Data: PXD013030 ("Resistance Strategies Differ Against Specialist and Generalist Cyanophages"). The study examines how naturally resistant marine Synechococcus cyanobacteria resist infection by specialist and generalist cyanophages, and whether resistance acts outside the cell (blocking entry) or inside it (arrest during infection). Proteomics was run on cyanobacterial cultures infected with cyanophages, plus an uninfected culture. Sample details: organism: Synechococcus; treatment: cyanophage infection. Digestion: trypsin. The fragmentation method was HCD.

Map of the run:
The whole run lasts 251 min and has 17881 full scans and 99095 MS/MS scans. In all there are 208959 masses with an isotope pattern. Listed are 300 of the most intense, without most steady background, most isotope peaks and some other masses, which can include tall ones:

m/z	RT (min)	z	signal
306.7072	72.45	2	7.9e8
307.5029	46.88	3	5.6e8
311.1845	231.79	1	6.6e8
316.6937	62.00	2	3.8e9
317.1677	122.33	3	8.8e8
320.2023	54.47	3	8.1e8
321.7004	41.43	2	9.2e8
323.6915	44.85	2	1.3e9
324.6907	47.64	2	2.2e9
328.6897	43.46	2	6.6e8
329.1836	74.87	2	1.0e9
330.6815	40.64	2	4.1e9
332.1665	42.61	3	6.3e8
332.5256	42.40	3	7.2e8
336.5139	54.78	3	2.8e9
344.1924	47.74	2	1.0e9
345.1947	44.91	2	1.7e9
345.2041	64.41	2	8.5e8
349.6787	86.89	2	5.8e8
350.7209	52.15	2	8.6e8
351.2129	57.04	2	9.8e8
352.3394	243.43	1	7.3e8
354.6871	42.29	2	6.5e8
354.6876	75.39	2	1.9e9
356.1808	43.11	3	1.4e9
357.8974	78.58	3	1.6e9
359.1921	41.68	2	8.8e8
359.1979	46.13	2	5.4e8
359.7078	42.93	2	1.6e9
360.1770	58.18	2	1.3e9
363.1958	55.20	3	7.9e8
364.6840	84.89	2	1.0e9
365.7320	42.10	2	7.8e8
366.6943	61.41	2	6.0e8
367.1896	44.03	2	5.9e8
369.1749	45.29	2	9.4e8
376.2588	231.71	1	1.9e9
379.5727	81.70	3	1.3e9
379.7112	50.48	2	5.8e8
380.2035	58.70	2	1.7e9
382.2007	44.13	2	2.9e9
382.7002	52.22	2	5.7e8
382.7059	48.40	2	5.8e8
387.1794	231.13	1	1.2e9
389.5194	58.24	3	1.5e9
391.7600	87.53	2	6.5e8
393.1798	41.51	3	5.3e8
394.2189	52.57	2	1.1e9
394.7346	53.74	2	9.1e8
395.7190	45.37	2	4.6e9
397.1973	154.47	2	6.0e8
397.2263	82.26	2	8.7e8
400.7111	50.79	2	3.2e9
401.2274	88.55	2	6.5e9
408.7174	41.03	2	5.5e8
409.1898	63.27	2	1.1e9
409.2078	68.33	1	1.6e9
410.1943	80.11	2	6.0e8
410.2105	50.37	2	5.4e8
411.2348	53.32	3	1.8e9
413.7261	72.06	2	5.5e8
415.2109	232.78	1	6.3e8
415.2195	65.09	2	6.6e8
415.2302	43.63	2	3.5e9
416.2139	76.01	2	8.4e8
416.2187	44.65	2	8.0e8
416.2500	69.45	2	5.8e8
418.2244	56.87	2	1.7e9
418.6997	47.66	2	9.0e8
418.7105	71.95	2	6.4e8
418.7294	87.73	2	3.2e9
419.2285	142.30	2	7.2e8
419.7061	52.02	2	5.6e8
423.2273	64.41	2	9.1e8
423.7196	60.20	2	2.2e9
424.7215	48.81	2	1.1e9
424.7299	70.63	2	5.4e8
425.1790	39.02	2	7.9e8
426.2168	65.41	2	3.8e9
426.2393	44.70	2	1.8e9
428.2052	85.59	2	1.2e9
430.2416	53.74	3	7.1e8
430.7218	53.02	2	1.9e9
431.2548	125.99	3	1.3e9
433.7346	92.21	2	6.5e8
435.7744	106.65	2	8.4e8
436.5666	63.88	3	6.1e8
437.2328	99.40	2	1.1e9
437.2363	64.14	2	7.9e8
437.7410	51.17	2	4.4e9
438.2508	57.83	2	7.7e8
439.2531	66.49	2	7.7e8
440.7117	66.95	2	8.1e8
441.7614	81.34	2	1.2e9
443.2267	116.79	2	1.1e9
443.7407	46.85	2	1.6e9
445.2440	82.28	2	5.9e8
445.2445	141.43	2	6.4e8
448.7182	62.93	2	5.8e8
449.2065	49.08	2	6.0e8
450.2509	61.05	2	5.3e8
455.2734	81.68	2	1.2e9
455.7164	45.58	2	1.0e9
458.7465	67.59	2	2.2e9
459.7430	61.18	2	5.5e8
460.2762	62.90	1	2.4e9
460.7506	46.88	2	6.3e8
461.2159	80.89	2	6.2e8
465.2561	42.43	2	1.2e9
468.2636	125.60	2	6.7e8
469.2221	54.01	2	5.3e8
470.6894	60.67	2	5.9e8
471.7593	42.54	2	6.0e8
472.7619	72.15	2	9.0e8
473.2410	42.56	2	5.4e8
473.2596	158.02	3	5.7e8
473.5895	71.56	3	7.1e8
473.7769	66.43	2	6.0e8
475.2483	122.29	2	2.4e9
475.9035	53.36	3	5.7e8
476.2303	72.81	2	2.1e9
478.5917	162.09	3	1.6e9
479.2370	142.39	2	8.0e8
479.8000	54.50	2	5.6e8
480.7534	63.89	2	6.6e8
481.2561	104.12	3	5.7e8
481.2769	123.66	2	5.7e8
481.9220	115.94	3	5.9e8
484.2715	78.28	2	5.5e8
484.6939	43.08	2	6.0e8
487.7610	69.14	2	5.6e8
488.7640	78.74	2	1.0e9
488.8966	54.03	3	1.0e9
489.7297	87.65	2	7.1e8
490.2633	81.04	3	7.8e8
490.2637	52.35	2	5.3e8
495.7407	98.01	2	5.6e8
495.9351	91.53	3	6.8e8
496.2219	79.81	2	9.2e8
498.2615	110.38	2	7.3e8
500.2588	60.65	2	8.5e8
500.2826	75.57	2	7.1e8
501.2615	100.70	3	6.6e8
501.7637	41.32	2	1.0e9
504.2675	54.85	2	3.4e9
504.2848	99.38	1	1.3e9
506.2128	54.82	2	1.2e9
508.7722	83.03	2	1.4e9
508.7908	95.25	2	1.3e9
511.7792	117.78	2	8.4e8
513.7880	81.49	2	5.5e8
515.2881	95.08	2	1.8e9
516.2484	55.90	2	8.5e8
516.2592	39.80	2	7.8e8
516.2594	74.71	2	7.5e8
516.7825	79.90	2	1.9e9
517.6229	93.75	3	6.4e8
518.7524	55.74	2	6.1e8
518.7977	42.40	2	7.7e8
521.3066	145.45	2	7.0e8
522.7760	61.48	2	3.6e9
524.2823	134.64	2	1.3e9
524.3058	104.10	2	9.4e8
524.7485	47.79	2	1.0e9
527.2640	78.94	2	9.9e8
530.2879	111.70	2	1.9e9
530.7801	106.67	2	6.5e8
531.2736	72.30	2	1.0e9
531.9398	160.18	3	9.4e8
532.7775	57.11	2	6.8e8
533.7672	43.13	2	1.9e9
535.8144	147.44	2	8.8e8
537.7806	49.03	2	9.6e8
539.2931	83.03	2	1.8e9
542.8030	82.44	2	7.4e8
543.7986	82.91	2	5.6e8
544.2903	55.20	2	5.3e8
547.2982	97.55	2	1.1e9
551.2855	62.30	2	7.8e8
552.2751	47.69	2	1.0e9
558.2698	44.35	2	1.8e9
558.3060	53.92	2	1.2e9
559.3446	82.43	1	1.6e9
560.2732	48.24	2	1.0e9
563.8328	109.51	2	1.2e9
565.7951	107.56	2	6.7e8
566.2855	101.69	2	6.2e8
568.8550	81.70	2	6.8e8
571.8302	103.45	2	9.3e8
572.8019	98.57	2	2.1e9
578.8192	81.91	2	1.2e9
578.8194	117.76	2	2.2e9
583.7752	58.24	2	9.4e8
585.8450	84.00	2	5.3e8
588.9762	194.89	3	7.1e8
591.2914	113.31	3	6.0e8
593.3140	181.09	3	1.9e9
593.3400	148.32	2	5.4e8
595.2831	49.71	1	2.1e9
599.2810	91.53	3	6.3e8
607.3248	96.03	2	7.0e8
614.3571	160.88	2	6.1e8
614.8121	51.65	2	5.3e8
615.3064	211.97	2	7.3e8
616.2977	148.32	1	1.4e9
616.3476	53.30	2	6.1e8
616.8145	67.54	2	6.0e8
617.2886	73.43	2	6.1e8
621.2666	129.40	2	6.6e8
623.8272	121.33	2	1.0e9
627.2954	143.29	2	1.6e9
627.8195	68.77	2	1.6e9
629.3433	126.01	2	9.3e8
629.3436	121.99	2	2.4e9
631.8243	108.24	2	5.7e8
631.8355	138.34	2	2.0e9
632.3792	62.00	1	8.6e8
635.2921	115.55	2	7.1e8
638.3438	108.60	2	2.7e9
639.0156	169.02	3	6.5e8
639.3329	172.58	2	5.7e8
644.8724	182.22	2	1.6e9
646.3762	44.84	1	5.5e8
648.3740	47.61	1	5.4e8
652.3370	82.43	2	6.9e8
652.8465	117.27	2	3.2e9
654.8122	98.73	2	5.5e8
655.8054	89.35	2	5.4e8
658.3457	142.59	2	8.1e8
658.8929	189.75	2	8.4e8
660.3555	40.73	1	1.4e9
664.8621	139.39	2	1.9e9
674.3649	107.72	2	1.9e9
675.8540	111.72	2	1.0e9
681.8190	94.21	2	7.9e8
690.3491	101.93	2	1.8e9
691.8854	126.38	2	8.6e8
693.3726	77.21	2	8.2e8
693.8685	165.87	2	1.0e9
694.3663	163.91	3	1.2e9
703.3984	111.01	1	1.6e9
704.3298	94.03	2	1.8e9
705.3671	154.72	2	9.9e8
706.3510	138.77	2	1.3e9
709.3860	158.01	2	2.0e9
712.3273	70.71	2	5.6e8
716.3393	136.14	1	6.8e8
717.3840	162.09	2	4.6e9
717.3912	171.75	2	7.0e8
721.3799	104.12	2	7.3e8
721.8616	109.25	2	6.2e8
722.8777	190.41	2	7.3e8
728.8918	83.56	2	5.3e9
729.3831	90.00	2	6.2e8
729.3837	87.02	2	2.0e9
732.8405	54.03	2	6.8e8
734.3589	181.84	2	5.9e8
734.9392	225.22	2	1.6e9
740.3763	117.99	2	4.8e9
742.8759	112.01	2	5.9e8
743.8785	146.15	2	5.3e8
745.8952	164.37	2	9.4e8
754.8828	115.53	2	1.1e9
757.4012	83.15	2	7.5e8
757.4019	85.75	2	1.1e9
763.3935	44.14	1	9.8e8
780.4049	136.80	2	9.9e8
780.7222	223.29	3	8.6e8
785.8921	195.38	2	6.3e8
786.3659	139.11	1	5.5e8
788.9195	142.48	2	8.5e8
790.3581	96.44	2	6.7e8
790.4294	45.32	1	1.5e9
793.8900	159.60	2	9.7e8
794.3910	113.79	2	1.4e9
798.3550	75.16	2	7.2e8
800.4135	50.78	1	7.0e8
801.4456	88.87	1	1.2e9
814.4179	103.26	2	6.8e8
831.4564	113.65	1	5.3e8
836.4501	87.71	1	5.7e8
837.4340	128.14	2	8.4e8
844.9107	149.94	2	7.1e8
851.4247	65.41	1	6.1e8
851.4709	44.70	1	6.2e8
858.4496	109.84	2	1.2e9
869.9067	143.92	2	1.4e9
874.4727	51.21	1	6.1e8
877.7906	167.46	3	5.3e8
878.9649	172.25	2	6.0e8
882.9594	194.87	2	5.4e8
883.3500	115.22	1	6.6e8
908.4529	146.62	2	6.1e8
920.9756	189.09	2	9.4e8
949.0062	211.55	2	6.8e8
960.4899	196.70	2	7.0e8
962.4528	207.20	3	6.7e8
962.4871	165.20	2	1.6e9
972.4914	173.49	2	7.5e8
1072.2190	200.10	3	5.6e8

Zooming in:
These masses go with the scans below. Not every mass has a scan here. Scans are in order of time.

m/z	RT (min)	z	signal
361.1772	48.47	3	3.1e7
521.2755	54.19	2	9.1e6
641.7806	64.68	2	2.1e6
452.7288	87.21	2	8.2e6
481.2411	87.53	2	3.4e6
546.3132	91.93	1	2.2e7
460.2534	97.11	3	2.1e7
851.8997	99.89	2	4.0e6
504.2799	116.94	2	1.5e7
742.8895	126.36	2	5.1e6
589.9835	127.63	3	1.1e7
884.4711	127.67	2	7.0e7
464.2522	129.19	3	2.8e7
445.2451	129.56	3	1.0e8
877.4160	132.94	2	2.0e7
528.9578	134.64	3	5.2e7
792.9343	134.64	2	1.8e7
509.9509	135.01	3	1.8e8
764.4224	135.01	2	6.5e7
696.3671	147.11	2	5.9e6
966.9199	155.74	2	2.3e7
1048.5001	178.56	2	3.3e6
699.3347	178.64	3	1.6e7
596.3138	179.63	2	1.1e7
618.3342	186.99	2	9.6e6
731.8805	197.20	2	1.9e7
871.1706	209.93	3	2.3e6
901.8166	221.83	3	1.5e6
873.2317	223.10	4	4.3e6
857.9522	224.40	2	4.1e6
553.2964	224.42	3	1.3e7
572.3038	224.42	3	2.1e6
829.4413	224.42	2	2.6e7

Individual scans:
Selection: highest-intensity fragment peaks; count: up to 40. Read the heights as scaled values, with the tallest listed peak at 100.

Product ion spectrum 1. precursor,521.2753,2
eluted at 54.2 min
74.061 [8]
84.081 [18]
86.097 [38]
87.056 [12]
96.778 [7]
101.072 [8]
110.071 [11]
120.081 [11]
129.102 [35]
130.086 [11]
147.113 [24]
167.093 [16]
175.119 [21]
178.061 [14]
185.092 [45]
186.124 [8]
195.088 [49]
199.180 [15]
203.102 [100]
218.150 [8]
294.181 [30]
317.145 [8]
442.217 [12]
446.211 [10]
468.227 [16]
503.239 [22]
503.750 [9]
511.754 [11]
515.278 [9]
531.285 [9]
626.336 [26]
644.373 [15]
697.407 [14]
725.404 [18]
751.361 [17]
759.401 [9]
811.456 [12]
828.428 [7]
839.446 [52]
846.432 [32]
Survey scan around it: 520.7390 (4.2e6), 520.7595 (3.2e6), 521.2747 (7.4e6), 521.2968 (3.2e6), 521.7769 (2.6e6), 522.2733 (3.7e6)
Sequence: none found

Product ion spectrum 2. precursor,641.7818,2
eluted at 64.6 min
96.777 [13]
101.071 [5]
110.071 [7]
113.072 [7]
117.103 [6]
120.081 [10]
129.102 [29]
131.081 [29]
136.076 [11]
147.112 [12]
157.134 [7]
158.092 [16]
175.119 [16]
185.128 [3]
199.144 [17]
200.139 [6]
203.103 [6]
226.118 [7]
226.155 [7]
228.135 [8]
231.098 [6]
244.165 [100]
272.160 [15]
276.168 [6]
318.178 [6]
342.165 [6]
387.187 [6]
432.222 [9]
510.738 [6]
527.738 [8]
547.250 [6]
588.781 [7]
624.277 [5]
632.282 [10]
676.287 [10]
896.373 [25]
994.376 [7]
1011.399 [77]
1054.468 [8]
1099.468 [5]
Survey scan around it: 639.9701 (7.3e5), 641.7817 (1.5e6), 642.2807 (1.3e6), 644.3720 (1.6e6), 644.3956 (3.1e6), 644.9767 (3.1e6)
Sequence: [Carbamidomethyl]-TIDGYEDNGNK [tentative, 40%]
Explained peaks:
y_1-H2O 129.102
a_1 131.081
imm(Y) 136.076
y_1 147.112
a_2 244.165
b_2 272.160
y_3 318.178
b_3 387.187
y_4 432.222
y_5 547.250
y_6 676.287
y_8 896.373
y_9-NH3 994.376
y_9 1011.399

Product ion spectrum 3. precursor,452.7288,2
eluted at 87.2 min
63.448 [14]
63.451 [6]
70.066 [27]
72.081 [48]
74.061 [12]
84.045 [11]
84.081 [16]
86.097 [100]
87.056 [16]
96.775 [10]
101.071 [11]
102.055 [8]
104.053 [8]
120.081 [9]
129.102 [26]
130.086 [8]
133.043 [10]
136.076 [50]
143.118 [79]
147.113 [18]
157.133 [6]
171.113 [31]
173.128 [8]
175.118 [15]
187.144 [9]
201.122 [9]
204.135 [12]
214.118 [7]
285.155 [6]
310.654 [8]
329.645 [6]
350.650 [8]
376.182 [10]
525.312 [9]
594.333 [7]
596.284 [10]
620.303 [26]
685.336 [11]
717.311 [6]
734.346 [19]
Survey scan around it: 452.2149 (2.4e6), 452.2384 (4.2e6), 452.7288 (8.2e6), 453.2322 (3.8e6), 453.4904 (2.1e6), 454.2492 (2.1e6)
Sequence: AVNPFGDGK [firm, 99%]
Explained peaks:
imm(P) 70.066
imm(V) 72.081
imm(K-NH3) 84.081
imm(N) 87.056
imm(F) 120.081
y_1-H2O 129.102
y_1-NH3 130.086
a_2 143.118
y_1 147.113
b_2 171.113
y_2 204.135
int VN 214.118
b_3 285.155
y_6^2+ 310.654
y_4 376.182
y_6 620.303
y_7 734.346

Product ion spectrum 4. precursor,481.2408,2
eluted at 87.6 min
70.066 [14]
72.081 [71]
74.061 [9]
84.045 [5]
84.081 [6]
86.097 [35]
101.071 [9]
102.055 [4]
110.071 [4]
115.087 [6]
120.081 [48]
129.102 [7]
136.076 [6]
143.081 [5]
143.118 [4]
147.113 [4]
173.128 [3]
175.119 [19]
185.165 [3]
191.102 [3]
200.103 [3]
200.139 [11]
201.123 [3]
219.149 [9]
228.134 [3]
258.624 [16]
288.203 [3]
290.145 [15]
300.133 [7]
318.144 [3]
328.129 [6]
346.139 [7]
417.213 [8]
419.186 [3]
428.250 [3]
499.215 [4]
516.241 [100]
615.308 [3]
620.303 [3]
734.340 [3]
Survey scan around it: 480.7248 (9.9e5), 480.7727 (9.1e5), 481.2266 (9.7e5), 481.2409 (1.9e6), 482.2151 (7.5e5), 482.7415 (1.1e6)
Sequence: [Carbamidomethyl]-AVNPFGDGK [tentative, 40%]
Explained peaks:
imm(P) 70.066
imm(V) 72.081
imm(K-NH3) 84.081
a_1 101.071
imm(F) 120.081
y_1-H2O 129.102
y_1 147.113
a_2 200.139
b_2 228.134
y_8^2+ 417.213
y_6 620.303
y_7 734.340

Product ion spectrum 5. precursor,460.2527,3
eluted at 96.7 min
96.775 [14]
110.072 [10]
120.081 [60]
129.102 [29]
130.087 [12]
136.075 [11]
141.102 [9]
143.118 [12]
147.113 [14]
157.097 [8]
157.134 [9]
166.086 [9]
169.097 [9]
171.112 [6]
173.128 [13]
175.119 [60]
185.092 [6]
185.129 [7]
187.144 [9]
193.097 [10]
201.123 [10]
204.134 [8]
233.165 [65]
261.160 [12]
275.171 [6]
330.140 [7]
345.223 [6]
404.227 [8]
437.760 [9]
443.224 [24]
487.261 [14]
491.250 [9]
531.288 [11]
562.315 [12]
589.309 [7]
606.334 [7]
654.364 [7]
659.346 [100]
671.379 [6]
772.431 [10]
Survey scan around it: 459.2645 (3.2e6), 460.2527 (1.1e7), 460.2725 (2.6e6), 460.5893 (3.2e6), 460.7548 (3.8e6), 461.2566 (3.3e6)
Sequence: APSPTGTLHIGTAR [fair, 75%]
Explained peaks:
imm(H) 110.072
a_2 141.102
b_2 169.097
y_1 175.119
y_4 404.227
y_11^2+ 562.315
y_6 654.364

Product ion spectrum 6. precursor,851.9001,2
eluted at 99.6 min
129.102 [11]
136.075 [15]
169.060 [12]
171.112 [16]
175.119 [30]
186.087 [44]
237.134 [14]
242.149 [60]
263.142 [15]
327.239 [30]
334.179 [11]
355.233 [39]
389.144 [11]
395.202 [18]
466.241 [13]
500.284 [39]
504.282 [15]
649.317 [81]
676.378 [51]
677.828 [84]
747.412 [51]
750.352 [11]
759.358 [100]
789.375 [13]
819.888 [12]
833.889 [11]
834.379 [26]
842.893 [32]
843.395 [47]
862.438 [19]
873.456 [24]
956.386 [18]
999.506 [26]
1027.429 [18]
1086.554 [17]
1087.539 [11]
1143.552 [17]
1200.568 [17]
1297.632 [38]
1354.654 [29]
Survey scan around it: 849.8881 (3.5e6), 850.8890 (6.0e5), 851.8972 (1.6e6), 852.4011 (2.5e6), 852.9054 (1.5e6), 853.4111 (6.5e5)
Sequence: GQYGPGGSHDAPLAGYR [firm, 99%]
Explained peaks:
imm(Y) 136.075
b_2-NH3 169.060
y_1 175.119
b_2 186.087
int LAG 242.149
b_4-NH3 389.144
y_3 395.202
y_4 466.241
y_13^2+ 649.317
y_6 676.378
y_14^2+ 677.828
y_7 747.412
y_15-H2O^2+ 750.352
y_15^2+ 759.358
p-H2O^2+ 842.893
p-NH3^2+ 843.395
y_8 862.438
b_10 956.386
y_9 999.506
b_11 1027.429
y_11 1143.552
y_12 1200.568
y_13 1297.632
y_14 1354.654

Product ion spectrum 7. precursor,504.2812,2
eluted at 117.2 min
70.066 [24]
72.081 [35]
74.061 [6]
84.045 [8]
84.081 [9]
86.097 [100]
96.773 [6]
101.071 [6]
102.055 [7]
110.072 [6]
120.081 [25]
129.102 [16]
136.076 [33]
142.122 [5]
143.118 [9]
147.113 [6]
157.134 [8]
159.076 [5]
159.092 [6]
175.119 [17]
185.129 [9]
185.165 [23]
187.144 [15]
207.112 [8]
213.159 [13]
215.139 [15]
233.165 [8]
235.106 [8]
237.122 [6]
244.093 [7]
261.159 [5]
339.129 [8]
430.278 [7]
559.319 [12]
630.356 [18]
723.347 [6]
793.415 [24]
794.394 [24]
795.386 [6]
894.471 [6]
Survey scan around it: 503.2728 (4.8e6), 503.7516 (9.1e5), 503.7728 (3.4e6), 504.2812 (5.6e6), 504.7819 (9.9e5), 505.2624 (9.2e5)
Sequence: LTYAELAAR [firm, 99%]
Explained peaks:
imm(T) 74.061
imm(E-H2O) 84.045
imm(L/I) 86.097
imm(E) 102.055
imm(Y) 136.076
int LA-CO 157.134
y_1 175.119
int LA 185.129
a_2 187.144
int YA-CO 207.112
b_2 215.139
int YA 235.106
y_4 430.278
y_5 559.319
y_6 630.356
y_7 793.415
y_8 894.471

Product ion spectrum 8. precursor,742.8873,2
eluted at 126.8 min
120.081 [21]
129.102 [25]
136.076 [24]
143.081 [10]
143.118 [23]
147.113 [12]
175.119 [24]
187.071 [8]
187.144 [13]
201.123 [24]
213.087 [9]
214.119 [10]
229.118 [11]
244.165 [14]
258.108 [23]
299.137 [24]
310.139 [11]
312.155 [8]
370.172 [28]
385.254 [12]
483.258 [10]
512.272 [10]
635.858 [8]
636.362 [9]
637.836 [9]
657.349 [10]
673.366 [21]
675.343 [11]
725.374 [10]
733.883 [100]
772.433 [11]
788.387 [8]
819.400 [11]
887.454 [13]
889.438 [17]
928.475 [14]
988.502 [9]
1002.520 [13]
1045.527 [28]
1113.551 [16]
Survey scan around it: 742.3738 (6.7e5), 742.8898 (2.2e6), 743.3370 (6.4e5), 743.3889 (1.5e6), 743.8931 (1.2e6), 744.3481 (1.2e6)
Sequence: QPTLGTDVGALQER [good, 90%]
Explained peaks:
y_1 175.119
b_3-NH3 310.139
y_6 673.366
p-H2O^2+ 733.883
y_7 772.433
y_8 887.454
y_9 988.502
y_10 1045.527

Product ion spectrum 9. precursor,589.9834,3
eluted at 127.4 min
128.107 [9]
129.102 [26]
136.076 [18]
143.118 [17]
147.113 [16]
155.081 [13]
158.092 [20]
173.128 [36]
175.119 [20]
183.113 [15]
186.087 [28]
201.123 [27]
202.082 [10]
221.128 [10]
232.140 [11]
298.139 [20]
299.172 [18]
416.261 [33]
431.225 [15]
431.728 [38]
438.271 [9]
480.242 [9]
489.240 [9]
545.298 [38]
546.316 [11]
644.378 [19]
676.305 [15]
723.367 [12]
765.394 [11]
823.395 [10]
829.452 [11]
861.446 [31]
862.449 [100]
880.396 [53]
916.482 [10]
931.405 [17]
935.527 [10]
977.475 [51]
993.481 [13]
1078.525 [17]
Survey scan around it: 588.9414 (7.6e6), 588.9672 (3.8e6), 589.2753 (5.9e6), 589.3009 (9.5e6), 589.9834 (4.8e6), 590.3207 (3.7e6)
Sequence: IGPGIGQGTASGGAVEGIAR [good, 90%]
Explained peaks:
a_2 143.118
y_1-NH3 158.092
y_1 175.119
int GGA 186.087
int SGG 202.082
int IGQ 299.172
y_4 416.261
b_5 438.271
y_5 545.298
y_6 644.378
y_9 829.452
y_10 916.482

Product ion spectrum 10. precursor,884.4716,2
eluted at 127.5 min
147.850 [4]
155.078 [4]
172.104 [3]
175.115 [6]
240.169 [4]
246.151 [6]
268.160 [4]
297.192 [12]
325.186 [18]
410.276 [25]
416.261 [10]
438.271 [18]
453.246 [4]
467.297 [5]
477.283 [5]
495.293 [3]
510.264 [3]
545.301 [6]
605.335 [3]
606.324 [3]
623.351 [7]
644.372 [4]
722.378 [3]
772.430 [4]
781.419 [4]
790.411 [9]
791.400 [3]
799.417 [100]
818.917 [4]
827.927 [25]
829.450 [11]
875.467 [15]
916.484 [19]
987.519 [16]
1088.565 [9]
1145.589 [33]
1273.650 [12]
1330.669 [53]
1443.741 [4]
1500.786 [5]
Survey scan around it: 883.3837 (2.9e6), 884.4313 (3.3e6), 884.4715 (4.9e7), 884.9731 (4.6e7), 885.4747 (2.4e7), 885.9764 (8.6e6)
The same neutral mass as scan 9, in a different charge state and at about the same time. Shared peaks include that scan's b_5, y_4, y_5, y_6, y_9 and y_10.
Sequence: IGPGIGQGTASGGAVEGIAR [firm, 99%]
Explained peaks:
a_3 240.169
a_4 297.192
b_4 325.186
a_5 410.276
y_4 416.261
b_5 438.271
int PGIGQ 453.246
a_6 467.297
b_6-H2O 477.283
b_6 495.293
int PGIGQG 510.264
y_5 545.301
b_7-H2O 605.335
b_7-NH3 606.324
b_7 623.351
y_6 644.372
y_16^2+ 722.378
y_8 772.430
b_9 781.419
y_18-H2O^2+ 790.411
y_18^2+ 799.417
y_19-H2O^2+ 818.917
y_19^2+ 827.927
y_9 829.450
p-H2O^2+ 875.467
y_10 916.484
y_11 987.519
y_12 1088.565
y_13 1145.589
y_14 1273.650
y_15 1330.669
y_16 1443.741
y_17 1500.786

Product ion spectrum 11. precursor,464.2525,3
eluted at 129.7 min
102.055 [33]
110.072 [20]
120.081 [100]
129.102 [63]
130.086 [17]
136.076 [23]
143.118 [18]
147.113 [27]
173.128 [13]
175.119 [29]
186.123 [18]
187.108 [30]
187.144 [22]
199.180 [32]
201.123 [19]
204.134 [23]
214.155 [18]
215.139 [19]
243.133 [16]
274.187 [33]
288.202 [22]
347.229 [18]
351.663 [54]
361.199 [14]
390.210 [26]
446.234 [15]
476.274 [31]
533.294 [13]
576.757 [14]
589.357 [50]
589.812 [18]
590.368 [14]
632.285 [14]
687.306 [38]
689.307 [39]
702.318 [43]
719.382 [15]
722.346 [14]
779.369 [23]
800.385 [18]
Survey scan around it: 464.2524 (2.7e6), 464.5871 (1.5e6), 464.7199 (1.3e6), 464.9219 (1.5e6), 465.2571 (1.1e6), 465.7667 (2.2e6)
Sequence: [Carbamidomethyl]-SAKTDEILESLK [speculative, 20%] / SAK[Carbamidomethyl]TDEILESLK [speculative, 10%]
Explained peaks (top candidate):
imm(E) 102.055
y_1-H2O 129.102
y_1-NH3 130.086
y_1 147.113
y_3 347.229
y_4 476.274
y_5 589.357
b_6 689.307

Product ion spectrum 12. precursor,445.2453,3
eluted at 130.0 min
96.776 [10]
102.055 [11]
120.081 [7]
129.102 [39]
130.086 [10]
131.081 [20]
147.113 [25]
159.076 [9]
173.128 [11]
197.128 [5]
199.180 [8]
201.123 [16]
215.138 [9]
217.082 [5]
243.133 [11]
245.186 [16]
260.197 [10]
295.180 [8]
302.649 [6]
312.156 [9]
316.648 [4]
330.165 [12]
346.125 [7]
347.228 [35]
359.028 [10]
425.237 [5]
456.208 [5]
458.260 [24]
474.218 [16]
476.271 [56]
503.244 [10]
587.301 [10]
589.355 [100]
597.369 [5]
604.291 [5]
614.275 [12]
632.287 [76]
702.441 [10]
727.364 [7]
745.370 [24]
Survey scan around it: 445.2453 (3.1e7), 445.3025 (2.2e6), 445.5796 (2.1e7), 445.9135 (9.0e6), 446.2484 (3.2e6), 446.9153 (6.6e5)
Sequence: SAKTDEILESLK [firm, 99%]
Explained peaks:
imm(E) 102.055
y_1-H2O 129.102
y_1-NH3 130.086
a_2 131.081
y_1 147.113
b_2 159.076
int SL-CO 173.128
int SL 201.123
int EI-CO 215.138
int TD 217.082
int EI 243.133
y_2 260.197
y_5^2+ 295.180
int LES-H2O 312.156
b_6^2+ 316.648
int LES 330.165
int TDE 346.125
y_3 347.228
y_4-H2O 458.260
int KTDE 474.218
y_4 476.271
b_5 503.244
y_5 589.355
a_6 604.291
b_6-H2O 614.275
b_6 632.287
y_6 702.441
b_7-H2O 727.364
b_7 745.370

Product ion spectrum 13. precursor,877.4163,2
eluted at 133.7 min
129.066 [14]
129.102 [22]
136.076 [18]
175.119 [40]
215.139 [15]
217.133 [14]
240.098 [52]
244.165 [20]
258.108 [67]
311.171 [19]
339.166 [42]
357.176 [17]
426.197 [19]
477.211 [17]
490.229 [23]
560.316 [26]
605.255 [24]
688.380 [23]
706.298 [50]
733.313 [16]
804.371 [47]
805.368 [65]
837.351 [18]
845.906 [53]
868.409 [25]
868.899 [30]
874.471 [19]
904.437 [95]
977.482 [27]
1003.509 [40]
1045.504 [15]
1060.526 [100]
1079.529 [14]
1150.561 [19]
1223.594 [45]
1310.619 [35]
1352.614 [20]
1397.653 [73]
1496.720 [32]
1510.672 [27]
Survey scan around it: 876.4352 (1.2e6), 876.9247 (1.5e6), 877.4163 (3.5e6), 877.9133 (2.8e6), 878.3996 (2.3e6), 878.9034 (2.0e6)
Sequence: EQVSSYGVVVTDAEDR [firm, 99%]
Explained peaks:
imm(Y) 136.076
y_1 175.119
b_2-H2O 240.098
b_2 258.108
b_3-H2O 339.166
b_3 357.176
b_4-H2O 426.197
y_4 490.229
y_5 605.255
y_6 706.298
b_7-H2O 733.313
y_7 805.368
p-H2O^2+ 868.409
p-NH3^2+ 868.899
y_8 904.437
y_9 1003.509
y_10 1060.526
y_11 1223.594
y_12 1310.619
y_13 1397.653
y_14 1496.720
Probably co-isolated: FPSASDM[Oxidation]ESVQGSIQR, 2+, precursor 877.91. Ions: y_5 560.316, y_8 874.471, y_12 1352.614, y_14 1510.672

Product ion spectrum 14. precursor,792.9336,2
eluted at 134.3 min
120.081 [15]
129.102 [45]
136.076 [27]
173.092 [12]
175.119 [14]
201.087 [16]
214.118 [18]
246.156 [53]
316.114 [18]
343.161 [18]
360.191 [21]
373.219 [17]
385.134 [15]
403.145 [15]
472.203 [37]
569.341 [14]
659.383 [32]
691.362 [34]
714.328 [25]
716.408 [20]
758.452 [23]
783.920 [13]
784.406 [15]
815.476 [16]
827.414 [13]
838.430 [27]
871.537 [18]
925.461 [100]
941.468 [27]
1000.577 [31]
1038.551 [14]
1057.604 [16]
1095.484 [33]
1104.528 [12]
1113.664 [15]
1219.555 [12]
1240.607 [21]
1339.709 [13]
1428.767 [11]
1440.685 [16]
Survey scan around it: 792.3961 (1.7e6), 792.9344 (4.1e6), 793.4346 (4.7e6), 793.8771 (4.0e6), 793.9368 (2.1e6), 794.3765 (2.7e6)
Sequence: [Carbamidomethyl]-VGEEIEIVGIKDAR [good, 90%]
Explained peaks:
a_1 129.102
y_1 175.119
b_2 214.118
y_2 246.156
int GEE 316.114
b_3 343.161
b_4 472.203
y_6 659.383
b_6 714.328
y_7 758.452
p-H2O^2+ 783.920
b_7 827.414
y_8 871.537
y_9 1000.577
y_10 1113.664
b_12 1339.709
y_13 1428.767

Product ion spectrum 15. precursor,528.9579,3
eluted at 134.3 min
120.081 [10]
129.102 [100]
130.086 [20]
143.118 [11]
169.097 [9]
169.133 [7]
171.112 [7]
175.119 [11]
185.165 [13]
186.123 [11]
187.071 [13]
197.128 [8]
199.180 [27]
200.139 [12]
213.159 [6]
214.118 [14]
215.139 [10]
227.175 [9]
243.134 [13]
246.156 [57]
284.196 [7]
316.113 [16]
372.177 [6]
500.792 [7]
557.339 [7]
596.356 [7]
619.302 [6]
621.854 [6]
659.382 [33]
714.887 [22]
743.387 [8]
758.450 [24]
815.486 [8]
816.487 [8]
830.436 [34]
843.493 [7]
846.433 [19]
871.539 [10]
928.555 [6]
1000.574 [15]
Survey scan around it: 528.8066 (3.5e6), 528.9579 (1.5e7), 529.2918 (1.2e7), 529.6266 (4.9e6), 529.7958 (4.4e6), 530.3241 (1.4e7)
Same neutral mass as scan 14, at another charge and at about the same time. Recurring here: that scan's b_2, y_1, y_2, y_6, y_7, y_8 and y_9.
Sequence: [Carbamidomethyl]-VGEEIEIVGIKDAR [fair, 65%]
Explained peaks:
a_1 129.102
int GI-CO 143.118
int GI 171.112
y_1 175.119
int IV-CO 185.165
a_2 186.123
int GE 187.071
int IV 213.159
b_2 214.118
int EI-CO 215.139
int EI 243.134
y_2 246.156
int GEE 316.113
int EEI 372.177
y_9^2+ 500.792
y_10^2+ 557.339
y_11^2+ 621.854
y_6 659.382
y_13^2+ 714.887
y_7 758.450
y_8 871.539
y_9 1000.574

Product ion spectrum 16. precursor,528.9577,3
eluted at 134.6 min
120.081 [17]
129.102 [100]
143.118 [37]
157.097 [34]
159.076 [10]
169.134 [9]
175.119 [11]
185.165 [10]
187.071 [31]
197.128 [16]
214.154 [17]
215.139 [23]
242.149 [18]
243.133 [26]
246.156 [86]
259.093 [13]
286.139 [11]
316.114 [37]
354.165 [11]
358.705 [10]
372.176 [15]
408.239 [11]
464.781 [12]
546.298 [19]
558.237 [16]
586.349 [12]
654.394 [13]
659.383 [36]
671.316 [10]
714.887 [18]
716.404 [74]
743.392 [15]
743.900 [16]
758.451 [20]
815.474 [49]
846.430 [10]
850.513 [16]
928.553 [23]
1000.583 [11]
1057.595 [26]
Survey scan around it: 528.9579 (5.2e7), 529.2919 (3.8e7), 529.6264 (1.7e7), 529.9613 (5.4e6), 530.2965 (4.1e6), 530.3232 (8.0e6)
Sequence: VGEEIEIVGIK[Carbamidomethyl]DAR [tentative, 55%] / VGEEIEIVGIKD[Carbamidomethyl]AR [speculative, 20%]
Explained peaks (top candidate):
a_2 129.102
b_2 157.097
int GE-CO 159.076
y_1 175.119
int GE 187.071
int EI-CO 215.139
int EI 243.133
y_2 246.156
int EE 259.093
b_3 286.139
int GEE 316.114
int EEI-H2O 354.165
y_6^2+ 358.705
int EEI 372.176
y_7^2+ 408.239
y_8^2+ 464.781
y_4 546.298
y_5 659.383
y_12^2+ 714.887
y_6 716.404
y_13^2+ 743.392
y_13^2+ iso1 743.900
y_7 815.474
y_8 928.553
y_9 1057.595

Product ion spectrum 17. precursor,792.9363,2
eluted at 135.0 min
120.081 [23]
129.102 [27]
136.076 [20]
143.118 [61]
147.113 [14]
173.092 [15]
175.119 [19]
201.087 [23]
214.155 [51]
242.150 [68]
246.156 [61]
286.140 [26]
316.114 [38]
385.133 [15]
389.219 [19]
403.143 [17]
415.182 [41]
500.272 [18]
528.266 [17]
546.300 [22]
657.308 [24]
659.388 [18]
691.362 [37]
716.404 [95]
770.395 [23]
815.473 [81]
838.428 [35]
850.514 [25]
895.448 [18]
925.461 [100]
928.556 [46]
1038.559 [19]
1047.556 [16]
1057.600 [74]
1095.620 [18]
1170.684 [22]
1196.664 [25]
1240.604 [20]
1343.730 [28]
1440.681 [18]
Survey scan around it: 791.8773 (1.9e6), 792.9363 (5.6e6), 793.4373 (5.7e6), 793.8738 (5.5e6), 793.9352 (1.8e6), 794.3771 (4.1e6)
Sequence: VGEEIEIVGIK[Carbamidomethyl]DAR [tentative, 55%] / VGEEIEIVGIKD[Carbamidomethyl]AR [speculative, 20%]
Explained peaks (top candidate):
a_2 129.102
y_1 175.119
y_2 246.156
b_3 286.140
int GEE 316.114
b_4 415.182
a_5 500.272
b_5 528.266
y_4 546.300
b_6 657.308
y_5 659.388
y_6 716.404
b_7 770.395
y_7 815.473
y_8 928.556
y_9 1057.600
y_10 1170.684

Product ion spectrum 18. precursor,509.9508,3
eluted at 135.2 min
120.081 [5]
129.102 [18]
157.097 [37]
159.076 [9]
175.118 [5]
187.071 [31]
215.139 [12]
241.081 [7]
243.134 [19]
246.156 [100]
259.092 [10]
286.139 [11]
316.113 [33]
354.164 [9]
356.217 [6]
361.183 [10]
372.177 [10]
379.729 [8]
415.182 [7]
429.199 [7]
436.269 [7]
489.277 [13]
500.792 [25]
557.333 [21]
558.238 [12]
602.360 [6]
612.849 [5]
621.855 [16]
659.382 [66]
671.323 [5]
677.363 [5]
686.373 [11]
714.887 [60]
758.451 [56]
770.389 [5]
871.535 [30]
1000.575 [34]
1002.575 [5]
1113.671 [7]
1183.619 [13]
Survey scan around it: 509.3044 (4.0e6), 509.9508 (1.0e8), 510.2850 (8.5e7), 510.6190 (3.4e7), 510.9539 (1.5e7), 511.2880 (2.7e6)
Against scan 14, this peptide measures about 57.02 Da lighter. Recurring here: scan 14's y_1, y_2, y_6, y_7, y_8 and y_9. Moved by the same mass: scan 14's b_2 to 157.097, b_3 to 286.139, b_4 to 415.182, b_7 to 770.389.
Sequence: VGEEIEIVGIKDAR [firm, 99%]
Explained peaks:
a_2 129.102
b_2 157.097
int GE-CO 159.076
y_1 175.118
int GE 187.071
int EI-CO 215.139
int EE-H2O 241.081
int EI 243.134
y_2 246.156
int EE 259.092
b_3 286.139
int GEE 316.113
int EEI-H2O 354.164
int IEI 356.217
y_3 361.183
int EEI 372.177
y_7^2+ 379.729
b_4 415.182
int GEEI 429.199
y_8^2+ 436.269
y_4 489.277
y_9^2+ 500.792
y_10^2+ 557.333
y_5 602.360
y_11-H2O^2+ 612.849
y_11^2+ 621.855
y_6 659.382
b_13^2+ 677.363
y_12^2+ 686.373
y_13^2+ 714.887
y_7 758.451
b_7 770.389
y_8 871.535
y_9 1000.575

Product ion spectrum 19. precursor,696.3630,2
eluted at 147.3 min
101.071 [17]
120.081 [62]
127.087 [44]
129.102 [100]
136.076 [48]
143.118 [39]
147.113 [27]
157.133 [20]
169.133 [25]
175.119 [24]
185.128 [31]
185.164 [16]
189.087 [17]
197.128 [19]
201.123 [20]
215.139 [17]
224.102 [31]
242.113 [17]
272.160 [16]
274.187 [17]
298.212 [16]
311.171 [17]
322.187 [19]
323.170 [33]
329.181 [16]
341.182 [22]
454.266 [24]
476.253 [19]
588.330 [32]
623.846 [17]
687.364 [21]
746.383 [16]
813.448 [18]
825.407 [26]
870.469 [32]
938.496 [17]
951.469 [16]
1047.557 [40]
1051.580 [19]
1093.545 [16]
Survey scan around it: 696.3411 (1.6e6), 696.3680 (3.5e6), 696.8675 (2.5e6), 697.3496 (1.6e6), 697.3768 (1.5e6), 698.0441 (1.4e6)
Sequence: unassigned

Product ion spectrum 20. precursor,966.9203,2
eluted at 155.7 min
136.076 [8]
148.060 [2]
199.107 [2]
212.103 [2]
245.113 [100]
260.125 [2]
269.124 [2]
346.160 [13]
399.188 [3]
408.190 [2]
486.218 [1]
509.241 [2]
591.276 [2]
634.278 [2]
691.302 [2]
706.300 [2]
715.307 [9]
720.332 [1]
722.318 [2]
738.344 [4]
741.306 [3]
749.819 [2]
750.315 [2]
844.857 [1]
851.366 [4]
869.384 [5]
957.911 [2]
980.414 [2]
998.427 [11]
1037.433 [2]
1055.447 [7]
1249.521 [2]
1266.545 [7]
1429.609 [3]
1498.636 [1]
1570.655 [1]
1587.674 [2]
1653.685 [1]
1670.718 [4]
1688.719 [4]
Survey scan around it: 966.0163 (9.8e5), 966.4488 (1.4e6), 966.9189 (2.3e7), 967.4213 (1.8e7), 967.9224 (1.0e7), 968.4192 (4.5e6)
Sequence: FPYTTQMEGPNYSATPE [firm, 99%]
Explained peaks:
imm(Y) 136.076
y_1 148.060
int TP 199.107
int PN 212.103
y_2 245.113
int SAT 260.125
int GPN 269.124
y_3 346.160
y_4-H2O 399.188
b_3 408.190
y_5-H2O 486.218
b_4 509.241
int PYTTQ 591.276
int PNYSAT 634.278
b_6-H2O 720.332
int PYTTQM 722.318
b_6 738.344
b_7-H2O 851.366
b_7 869.384
p-H2O^2+ 957.911
b_8-H2O 980.414
b_8 998.427
b_9-H2O 1037.433
b_9 1055.447
b_11-NH3 1249.521
b_11 1266.545
b_12 1429.609
b_13-H2O 1498.636
b_14-NH3 1570.655
b_14 1587.674
b_15-H2O 1670.718
b_15 1688.719

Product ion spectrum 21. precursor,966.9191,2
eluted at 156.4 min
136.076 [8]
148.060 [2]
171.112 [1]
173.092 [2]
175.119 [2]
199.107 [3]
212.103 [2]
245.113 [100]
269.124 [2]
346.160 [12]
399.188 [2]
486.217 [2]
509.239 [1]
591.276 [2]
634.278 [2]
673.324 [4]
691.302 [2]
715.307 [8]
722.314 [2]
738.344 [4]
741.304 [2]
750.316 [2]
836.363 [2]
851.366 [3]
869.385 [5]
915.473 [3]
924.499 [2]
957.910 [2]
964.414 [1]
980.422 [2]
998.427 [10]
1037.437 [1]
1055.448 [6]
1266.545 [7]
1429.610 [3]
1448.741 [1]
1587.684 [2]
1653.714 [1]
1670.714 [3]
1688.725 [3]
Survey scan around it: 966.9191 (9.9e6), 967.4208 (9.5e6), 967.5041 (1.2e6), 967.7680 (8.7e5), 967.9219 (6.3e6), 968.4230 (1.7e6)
Same precursor as scan 20. The peaks in common include that scan's b_9, b_11, b_12, b_14, b_15, y_1, y_2 and y_3.
Sequence: FPYTTQMEGPNYSATPE [firm, 98%]
Explained peaks:
imm(Y) 136.076
y_1 148.060
int TP-CO 171.112
int AT 173.092
int TP 199.107
int PN 212.103
y_2 245.113
int GPN 269.124
y_3 346.160
y_4-H2O 399.188
y_5-H2O 486.217
b_4 509.239
int PYTTQ 591.276
int PNYSAT 634.278
int PYTTQM 722.314
b_6 738.344
b_7-H2O 851.366
b_7 869.385
p-H2O^2+ 957.910
b_8-H2O 980.422
b_8 998.427
b_9-H2O 1037.437
b_9 1055.448
b_11 1266.545
b_12 1429.610
b_14 1587.684
b_15-H2O 1670.714
b_15 1688.725

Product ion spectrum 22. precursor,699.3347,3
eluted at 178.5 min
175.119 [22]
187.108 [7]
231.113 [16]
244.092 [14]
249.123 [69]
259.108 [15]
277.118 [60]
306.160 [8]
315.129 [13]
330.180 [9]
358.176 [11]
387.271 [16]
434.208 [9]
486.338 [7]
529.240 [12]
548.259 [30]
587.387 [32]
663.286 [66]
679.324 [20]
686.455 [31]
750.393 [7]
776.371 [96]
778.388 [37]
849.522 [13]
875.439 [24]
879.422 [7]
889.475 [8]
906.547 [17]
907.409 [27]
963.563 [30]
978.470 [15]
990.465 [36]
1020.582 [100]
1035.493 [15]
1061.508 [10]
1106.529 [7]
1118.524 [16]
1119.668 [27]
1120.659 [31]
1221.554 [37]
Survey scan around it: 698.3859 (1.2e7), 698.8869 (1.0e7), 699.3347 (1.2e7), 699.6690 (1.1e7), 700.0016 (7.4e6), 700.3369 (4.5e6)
Sequence: YRDMLVEAGADVLDNQMR [firm, 99%]
Explained peaks:
y_1 175.119
int GAD 244.092
y_2 306.160
int AGAD 315.129
y_4 548.259
y_5 663.286
b_5 679.324
a_6 750.393
y_6 776.371
b_6 778.388
y_7 875.439
b_8 978.470
y_8 990.465
b_9 1035.493
y_9 1061.508
b_10 1106.529
y_10 1118.524
b_11 1221.554
Probably co-isolated: EFVGGGYVTVLVR, 2+, precursor 698.38. Ions: b_2 277.118, y_3 387.271, y_4 486.338, y_5 587.387, y_6 686.455, y_7 849.522, y_9 963.563, y_10 1020.582

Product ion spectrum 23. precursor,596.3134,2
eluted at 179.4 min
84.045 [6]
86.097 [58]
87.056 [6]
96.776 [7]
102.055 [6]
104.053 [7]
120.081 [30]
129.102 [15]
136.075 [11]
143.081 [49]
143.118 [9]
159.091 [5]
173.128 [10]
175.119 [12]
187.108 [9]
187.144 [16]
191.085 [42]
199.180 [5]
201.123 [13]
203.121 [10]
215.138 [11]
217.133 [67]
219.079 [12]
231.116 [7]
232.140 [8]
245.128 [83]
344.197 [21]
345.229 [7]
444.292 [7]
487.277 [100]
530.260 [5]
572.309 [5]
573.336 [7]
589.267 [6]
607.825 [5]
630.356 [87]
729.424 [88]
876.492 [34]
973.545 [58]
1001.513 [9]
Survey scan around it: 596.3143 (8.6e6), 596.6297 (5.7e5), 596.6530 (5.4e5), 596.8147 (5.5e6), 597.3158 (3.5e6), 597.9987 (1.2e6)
Sequence: SMPFVGEVLGR [firm, 99%]
Explained peaks:
imm(E-H2O) 84.045
imm(L/I) 86.097
imm(E) 102.055
imm(M) 104.053
imm(F) 120.081
y_1 175.119
a_2 191.085
int PF-CO 217.133
b_2 219.079
y_2 232.140
int PF 245.128
int PFV 344.197
y_4 444.292
y_9^2+ 487.277
int PFVGE 530.260
y_5 573.336
y_6 630.356
y_7 729.424
y_8 876.492
y_9 973.545

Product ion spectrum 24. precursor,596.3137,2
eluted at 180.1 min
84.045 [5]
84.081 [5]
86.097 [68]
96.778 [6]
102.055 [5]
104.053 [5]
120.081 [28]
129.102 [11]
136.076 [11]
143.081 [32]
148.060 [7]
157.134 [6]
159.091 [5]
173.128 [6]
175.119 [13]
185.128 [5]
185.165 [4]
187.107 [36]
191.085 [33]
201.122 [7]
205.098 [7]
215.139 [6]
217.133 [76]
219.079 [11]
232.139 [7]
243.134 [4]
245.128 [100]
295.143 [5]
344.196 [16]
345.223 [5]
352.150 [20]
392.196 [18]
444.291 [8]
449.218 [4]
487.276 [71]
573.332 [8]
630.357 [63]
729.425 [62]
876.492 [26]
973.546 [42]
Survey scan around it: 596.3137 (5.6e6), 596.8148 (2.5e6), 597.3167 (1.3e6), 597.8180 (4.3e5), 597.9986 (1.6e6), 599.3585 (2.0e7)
Same precursor as scan 23. Recurring here: scan 23's y_2, y_4, y_5, y_6, y_7, y_8, y_9 and y_9^2+.
Sequence: SMPFVGEVLGR [firm, 99%]
Explained peaks:
imm(E-H2O) 84.045
imm(L/I) 86.097
imm(E) 102.055
imm(M) 104.053
imm(F) 120.081
y_1 175.119
a_2 191.085
int PF-CO 217.133
b_2 219.079
y_2 232.139
int PF 245.128
int PFV 344.196
y_3 345.223
y_4 444.291
y_9^2+ 487.276
y_5 573.332
y_6 630.357
y_7 729.425
y_8 876.492
y_9 973.546

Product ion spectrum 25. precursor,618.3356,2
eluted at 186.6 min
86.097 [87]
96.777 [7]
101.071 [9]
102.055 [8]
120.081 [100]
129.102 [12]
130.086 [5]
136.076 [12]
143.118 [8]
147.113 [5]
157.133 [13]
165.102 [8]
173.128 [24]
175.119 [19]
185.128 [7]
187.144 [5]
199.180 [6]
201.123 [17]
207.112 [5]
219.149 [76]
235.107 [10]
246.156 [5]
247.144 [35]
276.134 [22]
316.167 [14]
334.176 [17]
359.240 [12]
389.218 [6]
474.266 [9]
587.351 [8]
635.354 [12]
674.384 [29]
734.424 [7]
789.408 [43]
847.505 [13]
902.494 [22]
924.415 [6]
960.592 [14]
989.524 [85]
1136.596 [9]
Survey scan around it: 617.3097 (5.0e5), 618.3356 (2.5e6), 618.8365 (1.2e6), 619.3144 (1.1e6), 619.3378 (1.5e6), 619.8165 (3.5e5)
Sequence: VFSLDSLDLAR [firm, 99%]
Explained peaks:
imm(L/I) 86.097
imm(F) 120.081
int LA-CO 157.133
int SL-CO 173.128
y_1 175.119
int LA 185.128
int SL 201.123
int FS-CO 207.112
a_2 219.149
int FS 235.107
y_2 246.156
b_2 247.144
b_3-H2O 316.167
b_3 334.176
y_3 359.240
y_4 474.266
y_5 587.351
y_6 674.384
y_7 789.408
y_8 902.494
y_9 989.524
y_10 1136.596

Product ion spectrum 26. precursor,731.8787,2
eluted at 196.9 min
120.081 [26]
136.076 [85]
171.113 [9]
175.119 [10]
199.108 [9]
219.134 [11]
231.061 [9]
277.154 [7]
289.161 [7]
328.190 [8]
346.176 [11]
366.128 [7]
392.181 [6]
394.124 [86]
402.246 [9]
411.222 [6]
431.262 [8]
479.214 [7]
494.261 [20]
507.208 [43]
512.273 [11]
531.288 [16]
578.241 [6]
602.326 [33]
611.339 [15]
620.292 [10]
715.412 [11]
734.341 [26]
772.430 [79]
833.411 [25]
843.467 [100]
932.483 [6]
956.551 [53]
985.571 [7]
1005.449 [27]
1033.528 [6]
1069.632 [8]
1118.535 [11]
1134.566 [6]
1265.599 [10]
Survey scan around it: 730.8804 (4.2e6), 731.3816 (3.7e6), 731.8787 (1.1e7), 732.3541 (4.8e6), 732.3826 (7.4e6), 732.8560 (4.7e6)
Sequence: DDYLIAGLAEINR [firm, 99%]
Explained peaks:
imm(Y) 136.076
int GL 171.113
y_1 175.119
b_2 231.061
int YL 277.154
y_2 289.161
a_3 366.128
int DYL 392.181
b_3 394.124
y_3 402.246
a_4 479.214
b_4 507.208
y_4 531.288
y_5 602.326
b_5 620.292
y_6 715.412
y_7 772.430
y_8 843.467
y_9 956.551
y_10 1069.632

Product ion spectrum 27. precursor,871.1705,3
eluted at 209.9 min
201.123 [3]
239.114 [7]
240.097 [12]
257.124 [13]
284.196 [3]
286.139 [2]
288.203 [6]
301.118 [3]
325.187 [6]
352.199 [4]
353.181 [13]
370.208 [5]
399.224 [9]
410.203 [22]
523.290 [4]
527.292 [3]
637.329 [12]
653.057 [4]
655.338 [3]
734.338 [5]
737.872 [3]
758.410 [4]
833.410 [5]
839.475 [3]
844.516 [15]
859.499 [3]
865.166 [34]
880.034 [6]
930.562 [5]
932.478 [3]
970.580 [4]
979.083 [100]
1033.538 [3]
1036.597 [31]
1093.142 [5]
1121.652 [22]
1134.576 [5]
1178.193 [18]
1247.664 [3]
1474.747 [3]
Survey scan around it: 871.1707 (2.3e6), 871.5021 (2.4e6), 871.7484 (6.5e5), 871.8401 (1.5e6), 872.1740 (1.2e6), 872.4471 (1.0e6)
Sequence: QQLGLDPTAPVLLLVPASRPQELR [good, 90%]
Explained peaks:
b_2-H2O 239.114
b_2-NH3 240.097
b_2 257.124
int LGL 284.196
int GLD 286.139
y_2 288.203
b_3-H2O 352.199
b_3-NH3 353.181
b_3 370.208
int LGLD 399.224
b_4-NH3 410.203
b_5-NH3 523.290
y_9^2+ 527.292
b_6-H2O 637.329
b_6 655.338
y_15^2+ 844.516
p-H2O^3+ 865.166
y_16^2+ 880.034
y_17^2+ 930.562
y_18-NH3^2+ 970.580
y_18^2+ 979.083
y_19^2+ 1036.597
y_20^2+ 1093.142
y_21^2+ 1121.652
y_22^2+ 1178.193

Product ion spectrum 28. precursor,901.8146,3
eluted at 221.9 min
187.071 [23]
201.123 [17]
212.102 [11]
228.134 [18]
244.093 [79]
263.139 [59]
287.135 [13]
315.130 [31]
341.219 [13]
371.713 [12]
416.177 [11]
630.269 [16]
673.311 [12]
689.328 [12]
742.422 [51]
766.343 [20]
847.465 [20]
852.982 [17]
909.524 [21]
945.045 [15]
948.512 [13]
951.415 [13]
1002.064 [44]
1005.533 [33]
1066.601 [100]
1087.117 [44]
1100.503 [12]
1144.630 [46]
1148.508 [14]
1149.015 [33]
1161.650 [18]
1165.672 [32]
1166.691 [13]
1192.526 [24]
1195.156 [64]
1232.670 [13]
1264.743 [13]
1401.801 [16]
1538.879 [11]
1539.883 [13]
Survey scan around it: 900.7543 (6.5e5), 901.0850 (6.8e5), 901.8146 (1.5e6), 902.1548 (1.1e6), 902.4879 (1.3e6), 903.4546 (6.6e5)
Sequence: DAGATDGLNALFGVHVVPNLPGGSVGIR [firm, 99%]
Explained peaks:
b_2 187.071
int PN 212.102
int LN 228.134
b_3 244.093
a_4 287.135
b_4 315.130
y_8^2+ 371.713
b_5 416.177
y_8 742.422
y_17^2+ 852.982
y_18^2+ 909.524
y_19^2+ 945.045
y_20^2+ 1002.064
y_11 1066.601
y_22^2+ 1087.117
y_23^2+ 1144.630
y_12 1165.672
y_24^2+ 1195.156
y_13 1264.743
y_14 1401.801
y_16-H2O 1539.883

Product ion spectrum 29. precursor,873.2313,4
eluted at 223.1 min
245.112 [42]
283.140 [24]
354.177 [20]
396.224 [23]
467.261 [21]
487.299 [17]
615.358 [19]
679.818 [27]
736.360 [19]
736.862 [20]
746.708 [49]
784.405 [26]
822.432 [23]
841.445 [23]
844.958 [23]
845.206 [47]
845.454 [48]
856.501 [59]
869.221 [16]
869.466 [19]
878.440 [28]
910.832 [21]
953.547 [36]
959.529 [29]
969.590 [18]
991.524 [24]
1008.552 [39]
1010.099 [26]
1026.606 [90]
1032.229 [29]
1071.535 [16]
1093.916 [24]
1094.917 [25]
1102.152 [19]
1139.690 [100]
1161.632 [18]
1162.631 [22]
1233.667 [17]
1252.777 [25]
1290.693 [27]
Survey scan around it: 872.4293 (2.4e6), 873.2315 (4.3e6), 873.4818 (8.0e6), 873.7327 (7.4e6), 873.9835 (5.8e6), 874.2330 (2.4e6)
Sequence: LPNAAFFGGM[Oxidation]GHAALLGTTSLGHIIGIGAIQGLAAR [good, 90%]
Explained peaks:
int PNA 283.140
int PNAA 354.177
b_4 396.224
b_5 467.261
y_5 487.299
y_6 615.358
b_14^2+ 679.818
b_15^2+ 736.360
b_15^2+ iso1 736.862
b_23^3+ 746.708
b_24^3+ 784.405
y_35^4+ 844.958
y_35^4+ iso1 845.206
y_35^4+ iso2 845.454
y_9 856.501
y_20^2+ 953.547
y_30^3+ 959.529
y_10 969.590
y_31^3+ 1008.552
y_21^2+ 1010.099
y_11 1026.606
y_32^3+ 1032.229
y_34^3+ 1093.916
y_23^2+ 1102.152
y_12 1139.690
y_13 1252.777

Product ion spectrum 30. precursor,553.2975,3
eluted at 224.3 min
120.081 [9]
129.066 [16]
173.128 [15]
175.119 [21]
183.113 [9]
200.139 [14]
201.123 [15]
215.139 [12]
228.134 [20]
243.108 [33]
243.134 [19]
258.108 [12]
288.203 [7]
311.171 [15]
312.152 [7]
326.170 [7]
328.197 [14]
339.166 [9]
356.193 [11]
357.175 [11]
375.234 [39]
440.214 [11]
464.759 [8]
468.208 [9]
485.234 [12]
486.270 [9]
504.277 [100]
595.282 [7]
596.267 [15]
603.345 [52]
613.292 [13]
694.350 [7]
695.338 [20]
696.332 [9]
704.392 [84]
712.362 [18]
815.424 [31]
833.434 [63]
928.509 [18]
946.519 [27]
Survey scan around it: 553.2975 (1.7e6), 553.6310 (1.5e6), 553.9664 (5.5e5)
Sequence: GANLEGAVLETVESIR [firm, 99%]
Explained peaks:
b_2 129.066
int TV-CO 173.128
y_1 175.119
int TV-H2O 183.113
int NL-CO 200.139
int TV 201.123
int LE-CO 215.139
int NL 228.134
b_3 243.108
int LE 243.134
int EGA 258.108
y_2 288.203
a_4 328.197
b_4-NH3 339.166
b_4 356.193
int NLE 357.175
y_3 375.234
y_8-H2O^2+ 464.759
b_5-NH3 468.208
b_5 485.234
y_4-H2O 486.270
y_4 504.277
b_7-H2O 595.282
b_7-NH3 596.267
y_5 603.345
b_7 613.292
b_8-H2O 694.350
b_8-NH3 695.338
y_6 704.392
b_8 712.362
y_7-H2O 815.424
y_7 833.434
y_8-H2O 928.509
y_8 946.519

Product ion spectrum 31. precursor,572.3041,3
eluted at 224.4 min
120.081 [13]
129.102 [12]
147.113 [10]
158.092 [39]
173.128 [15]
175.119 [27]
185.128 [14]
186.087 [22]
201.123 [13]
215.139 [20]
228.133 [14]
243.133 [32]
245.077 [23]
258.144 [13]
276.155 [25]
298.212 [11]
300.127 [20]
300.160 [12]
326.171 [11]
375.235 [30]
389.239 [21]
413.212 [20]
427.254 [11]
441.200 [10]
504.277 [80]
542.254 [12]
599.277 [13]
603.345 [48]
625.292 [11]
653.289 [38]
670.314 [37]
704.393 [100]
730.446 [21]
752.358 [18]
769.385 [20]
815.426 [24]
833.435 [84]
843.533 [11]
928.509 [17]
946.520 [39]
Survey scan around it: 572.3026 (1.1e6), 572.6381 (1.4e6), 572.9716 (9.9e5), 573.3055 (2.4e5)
Compared with scan 30, the neutral mass is about 57.02 Da heavier. Shared peaks include that scan's y_1, y_3, y_4, y_5, y_6, y_7 and y_8. Moved by the same mass: that scan's b_2 to 186.087, b_3 to 300.127, b_4 to 413.212, b_5 to 542.254, b_7 to 670.314.
Sequence: [Carbamidomethyl]-GANLEGAVLETVESIR [fair, 70%]
Explained peaks:
a_2 158.092
int TV-CO 173.128
y_1 175.119
b_2 186.087
int TV 201.123
int LE-CO 215.139
int NL 228.133
int LE 243.133
b_3 300.127
y_3 375.235
b_4 413.212
y_4 504.277
b_5 542.254
b_6 599.277
y_5 603.345
b_7-NH3 653.289
b_7 670.314
y_6 704.393
b_8-NH3 752.358
b_8 769.385
y_7-H2O 815.426
y_7 833.435
y_8-H2O 928.509
y_8 946.520

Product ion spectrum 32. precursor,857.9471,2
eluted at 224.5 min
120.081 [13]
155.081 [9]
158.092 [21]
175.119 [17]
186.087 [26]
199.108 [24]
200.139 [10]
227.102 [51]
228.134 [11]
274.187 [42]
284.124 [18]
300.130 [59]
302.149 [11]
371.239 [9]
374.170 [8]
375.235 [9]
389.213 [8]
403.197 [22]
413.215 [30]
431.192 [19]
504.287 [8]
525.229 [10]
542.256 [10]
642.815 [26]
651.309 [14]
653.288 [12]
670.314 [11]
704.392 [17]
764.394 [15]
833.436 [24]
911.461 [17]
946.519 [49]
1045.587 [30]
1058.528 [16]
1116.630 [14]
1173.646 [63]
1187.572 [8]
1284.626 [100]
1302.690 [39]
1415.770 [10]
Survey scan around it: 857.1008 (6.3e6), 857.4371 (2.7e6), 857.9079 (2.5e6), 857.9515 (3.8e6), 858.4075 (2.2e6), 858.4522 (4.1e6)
Sequence: [Carbamidomethyl]-GANLEGAVLETVESIR [speculative, 35%]
Explained peaks:
a_2 158.092
y_1 175.119
b_2 186.087
int NL-CO 200.139
int NL 228.134
b_3 300.130
y_3 375.235
b_4 413.215
b_5-NH3 525.229
b_5 542.256
b_7-NH3 653.288
b_7 670.314
y_6 704.392
y_7 833.436
y_8 946.519
y_9 1045.587
y_10 1116.630
y_11 1173.646
y_12 1302.690
y_13 1415.770

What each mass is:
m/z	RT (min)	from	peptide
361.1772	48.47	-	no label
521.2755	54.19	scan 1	no label
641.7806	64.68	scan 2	[Carbamidomethyl]-TIDGYEDNGNK (only a guess)
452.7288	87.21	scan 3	AVNPFGDGK
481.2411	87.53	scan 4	[Carbamidomethyl]-AVNPFGDGK (only a guess)
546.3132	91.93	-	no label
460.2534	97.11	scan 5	APSPTGTLHIGTAR (uncertain)
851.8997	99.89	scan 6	GQYGPGGSHDAPLAGYR
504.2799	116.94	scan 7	LTYAELAAR
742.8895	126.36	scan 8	QPTLGTDVGALQER
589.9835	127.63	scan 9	IGPGIGQGTASGGAVEGIAR
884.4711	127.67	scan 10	IGPGIGQGTASGGAVEGIAR
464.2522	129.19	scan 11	[Carbamidomethyl]-SAKTDEILESLK (only a guess)
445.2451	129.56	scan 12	SAKTDEILESLK
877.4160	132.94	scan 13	EQVSSYGVVVTDAEDR
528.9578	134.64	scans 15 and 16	[Carbamidomethyl]-VGEEIEIVGIKDAR (uncertain)
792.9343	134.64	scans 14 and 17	[Carbamidomethyl]-VGEEIEIVGIKDAR
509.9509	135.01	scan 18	VGEEIEIVGIKDAR
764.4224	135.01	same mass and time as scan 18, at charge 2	VGEEIEIVGIKDAR
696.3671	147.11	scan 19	no label
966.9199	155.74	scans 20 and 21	FPYTTQMEGPNYSATPE
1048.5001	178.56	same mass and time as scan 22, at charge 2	YRDMLVEAGADVLDNQMR
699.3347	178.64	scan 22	YRDMLVEAGADVLDNQMR
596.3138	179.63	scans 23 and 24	SMPFVGEVLGR
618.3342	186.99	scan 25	VFSLDSLDLAR
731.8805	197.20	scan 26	DDYLIAGLAEINR
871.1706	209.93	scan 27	QQLGLDPTAPVLLLVPASRPQELR
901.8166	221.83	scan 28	DAGATDGLNALFGVHVVPNLPGGSVGIR
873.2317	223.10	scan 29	LPNAAFFGGM[Oxidation]GHAALLGTTSLGHIIGIGAIQGLAAR
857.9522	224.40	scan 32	[Carbamidomethyl]-GANLEGAVLETVESIR (only a guess)
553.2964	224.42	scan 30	GANLEGAVLETVESIR
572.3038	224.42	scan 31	[Carbamidomethyl]-GANLEGAVLETVESIR (uncertain)
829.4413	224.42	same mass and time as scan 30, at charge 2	GANLEGAVLETVESIR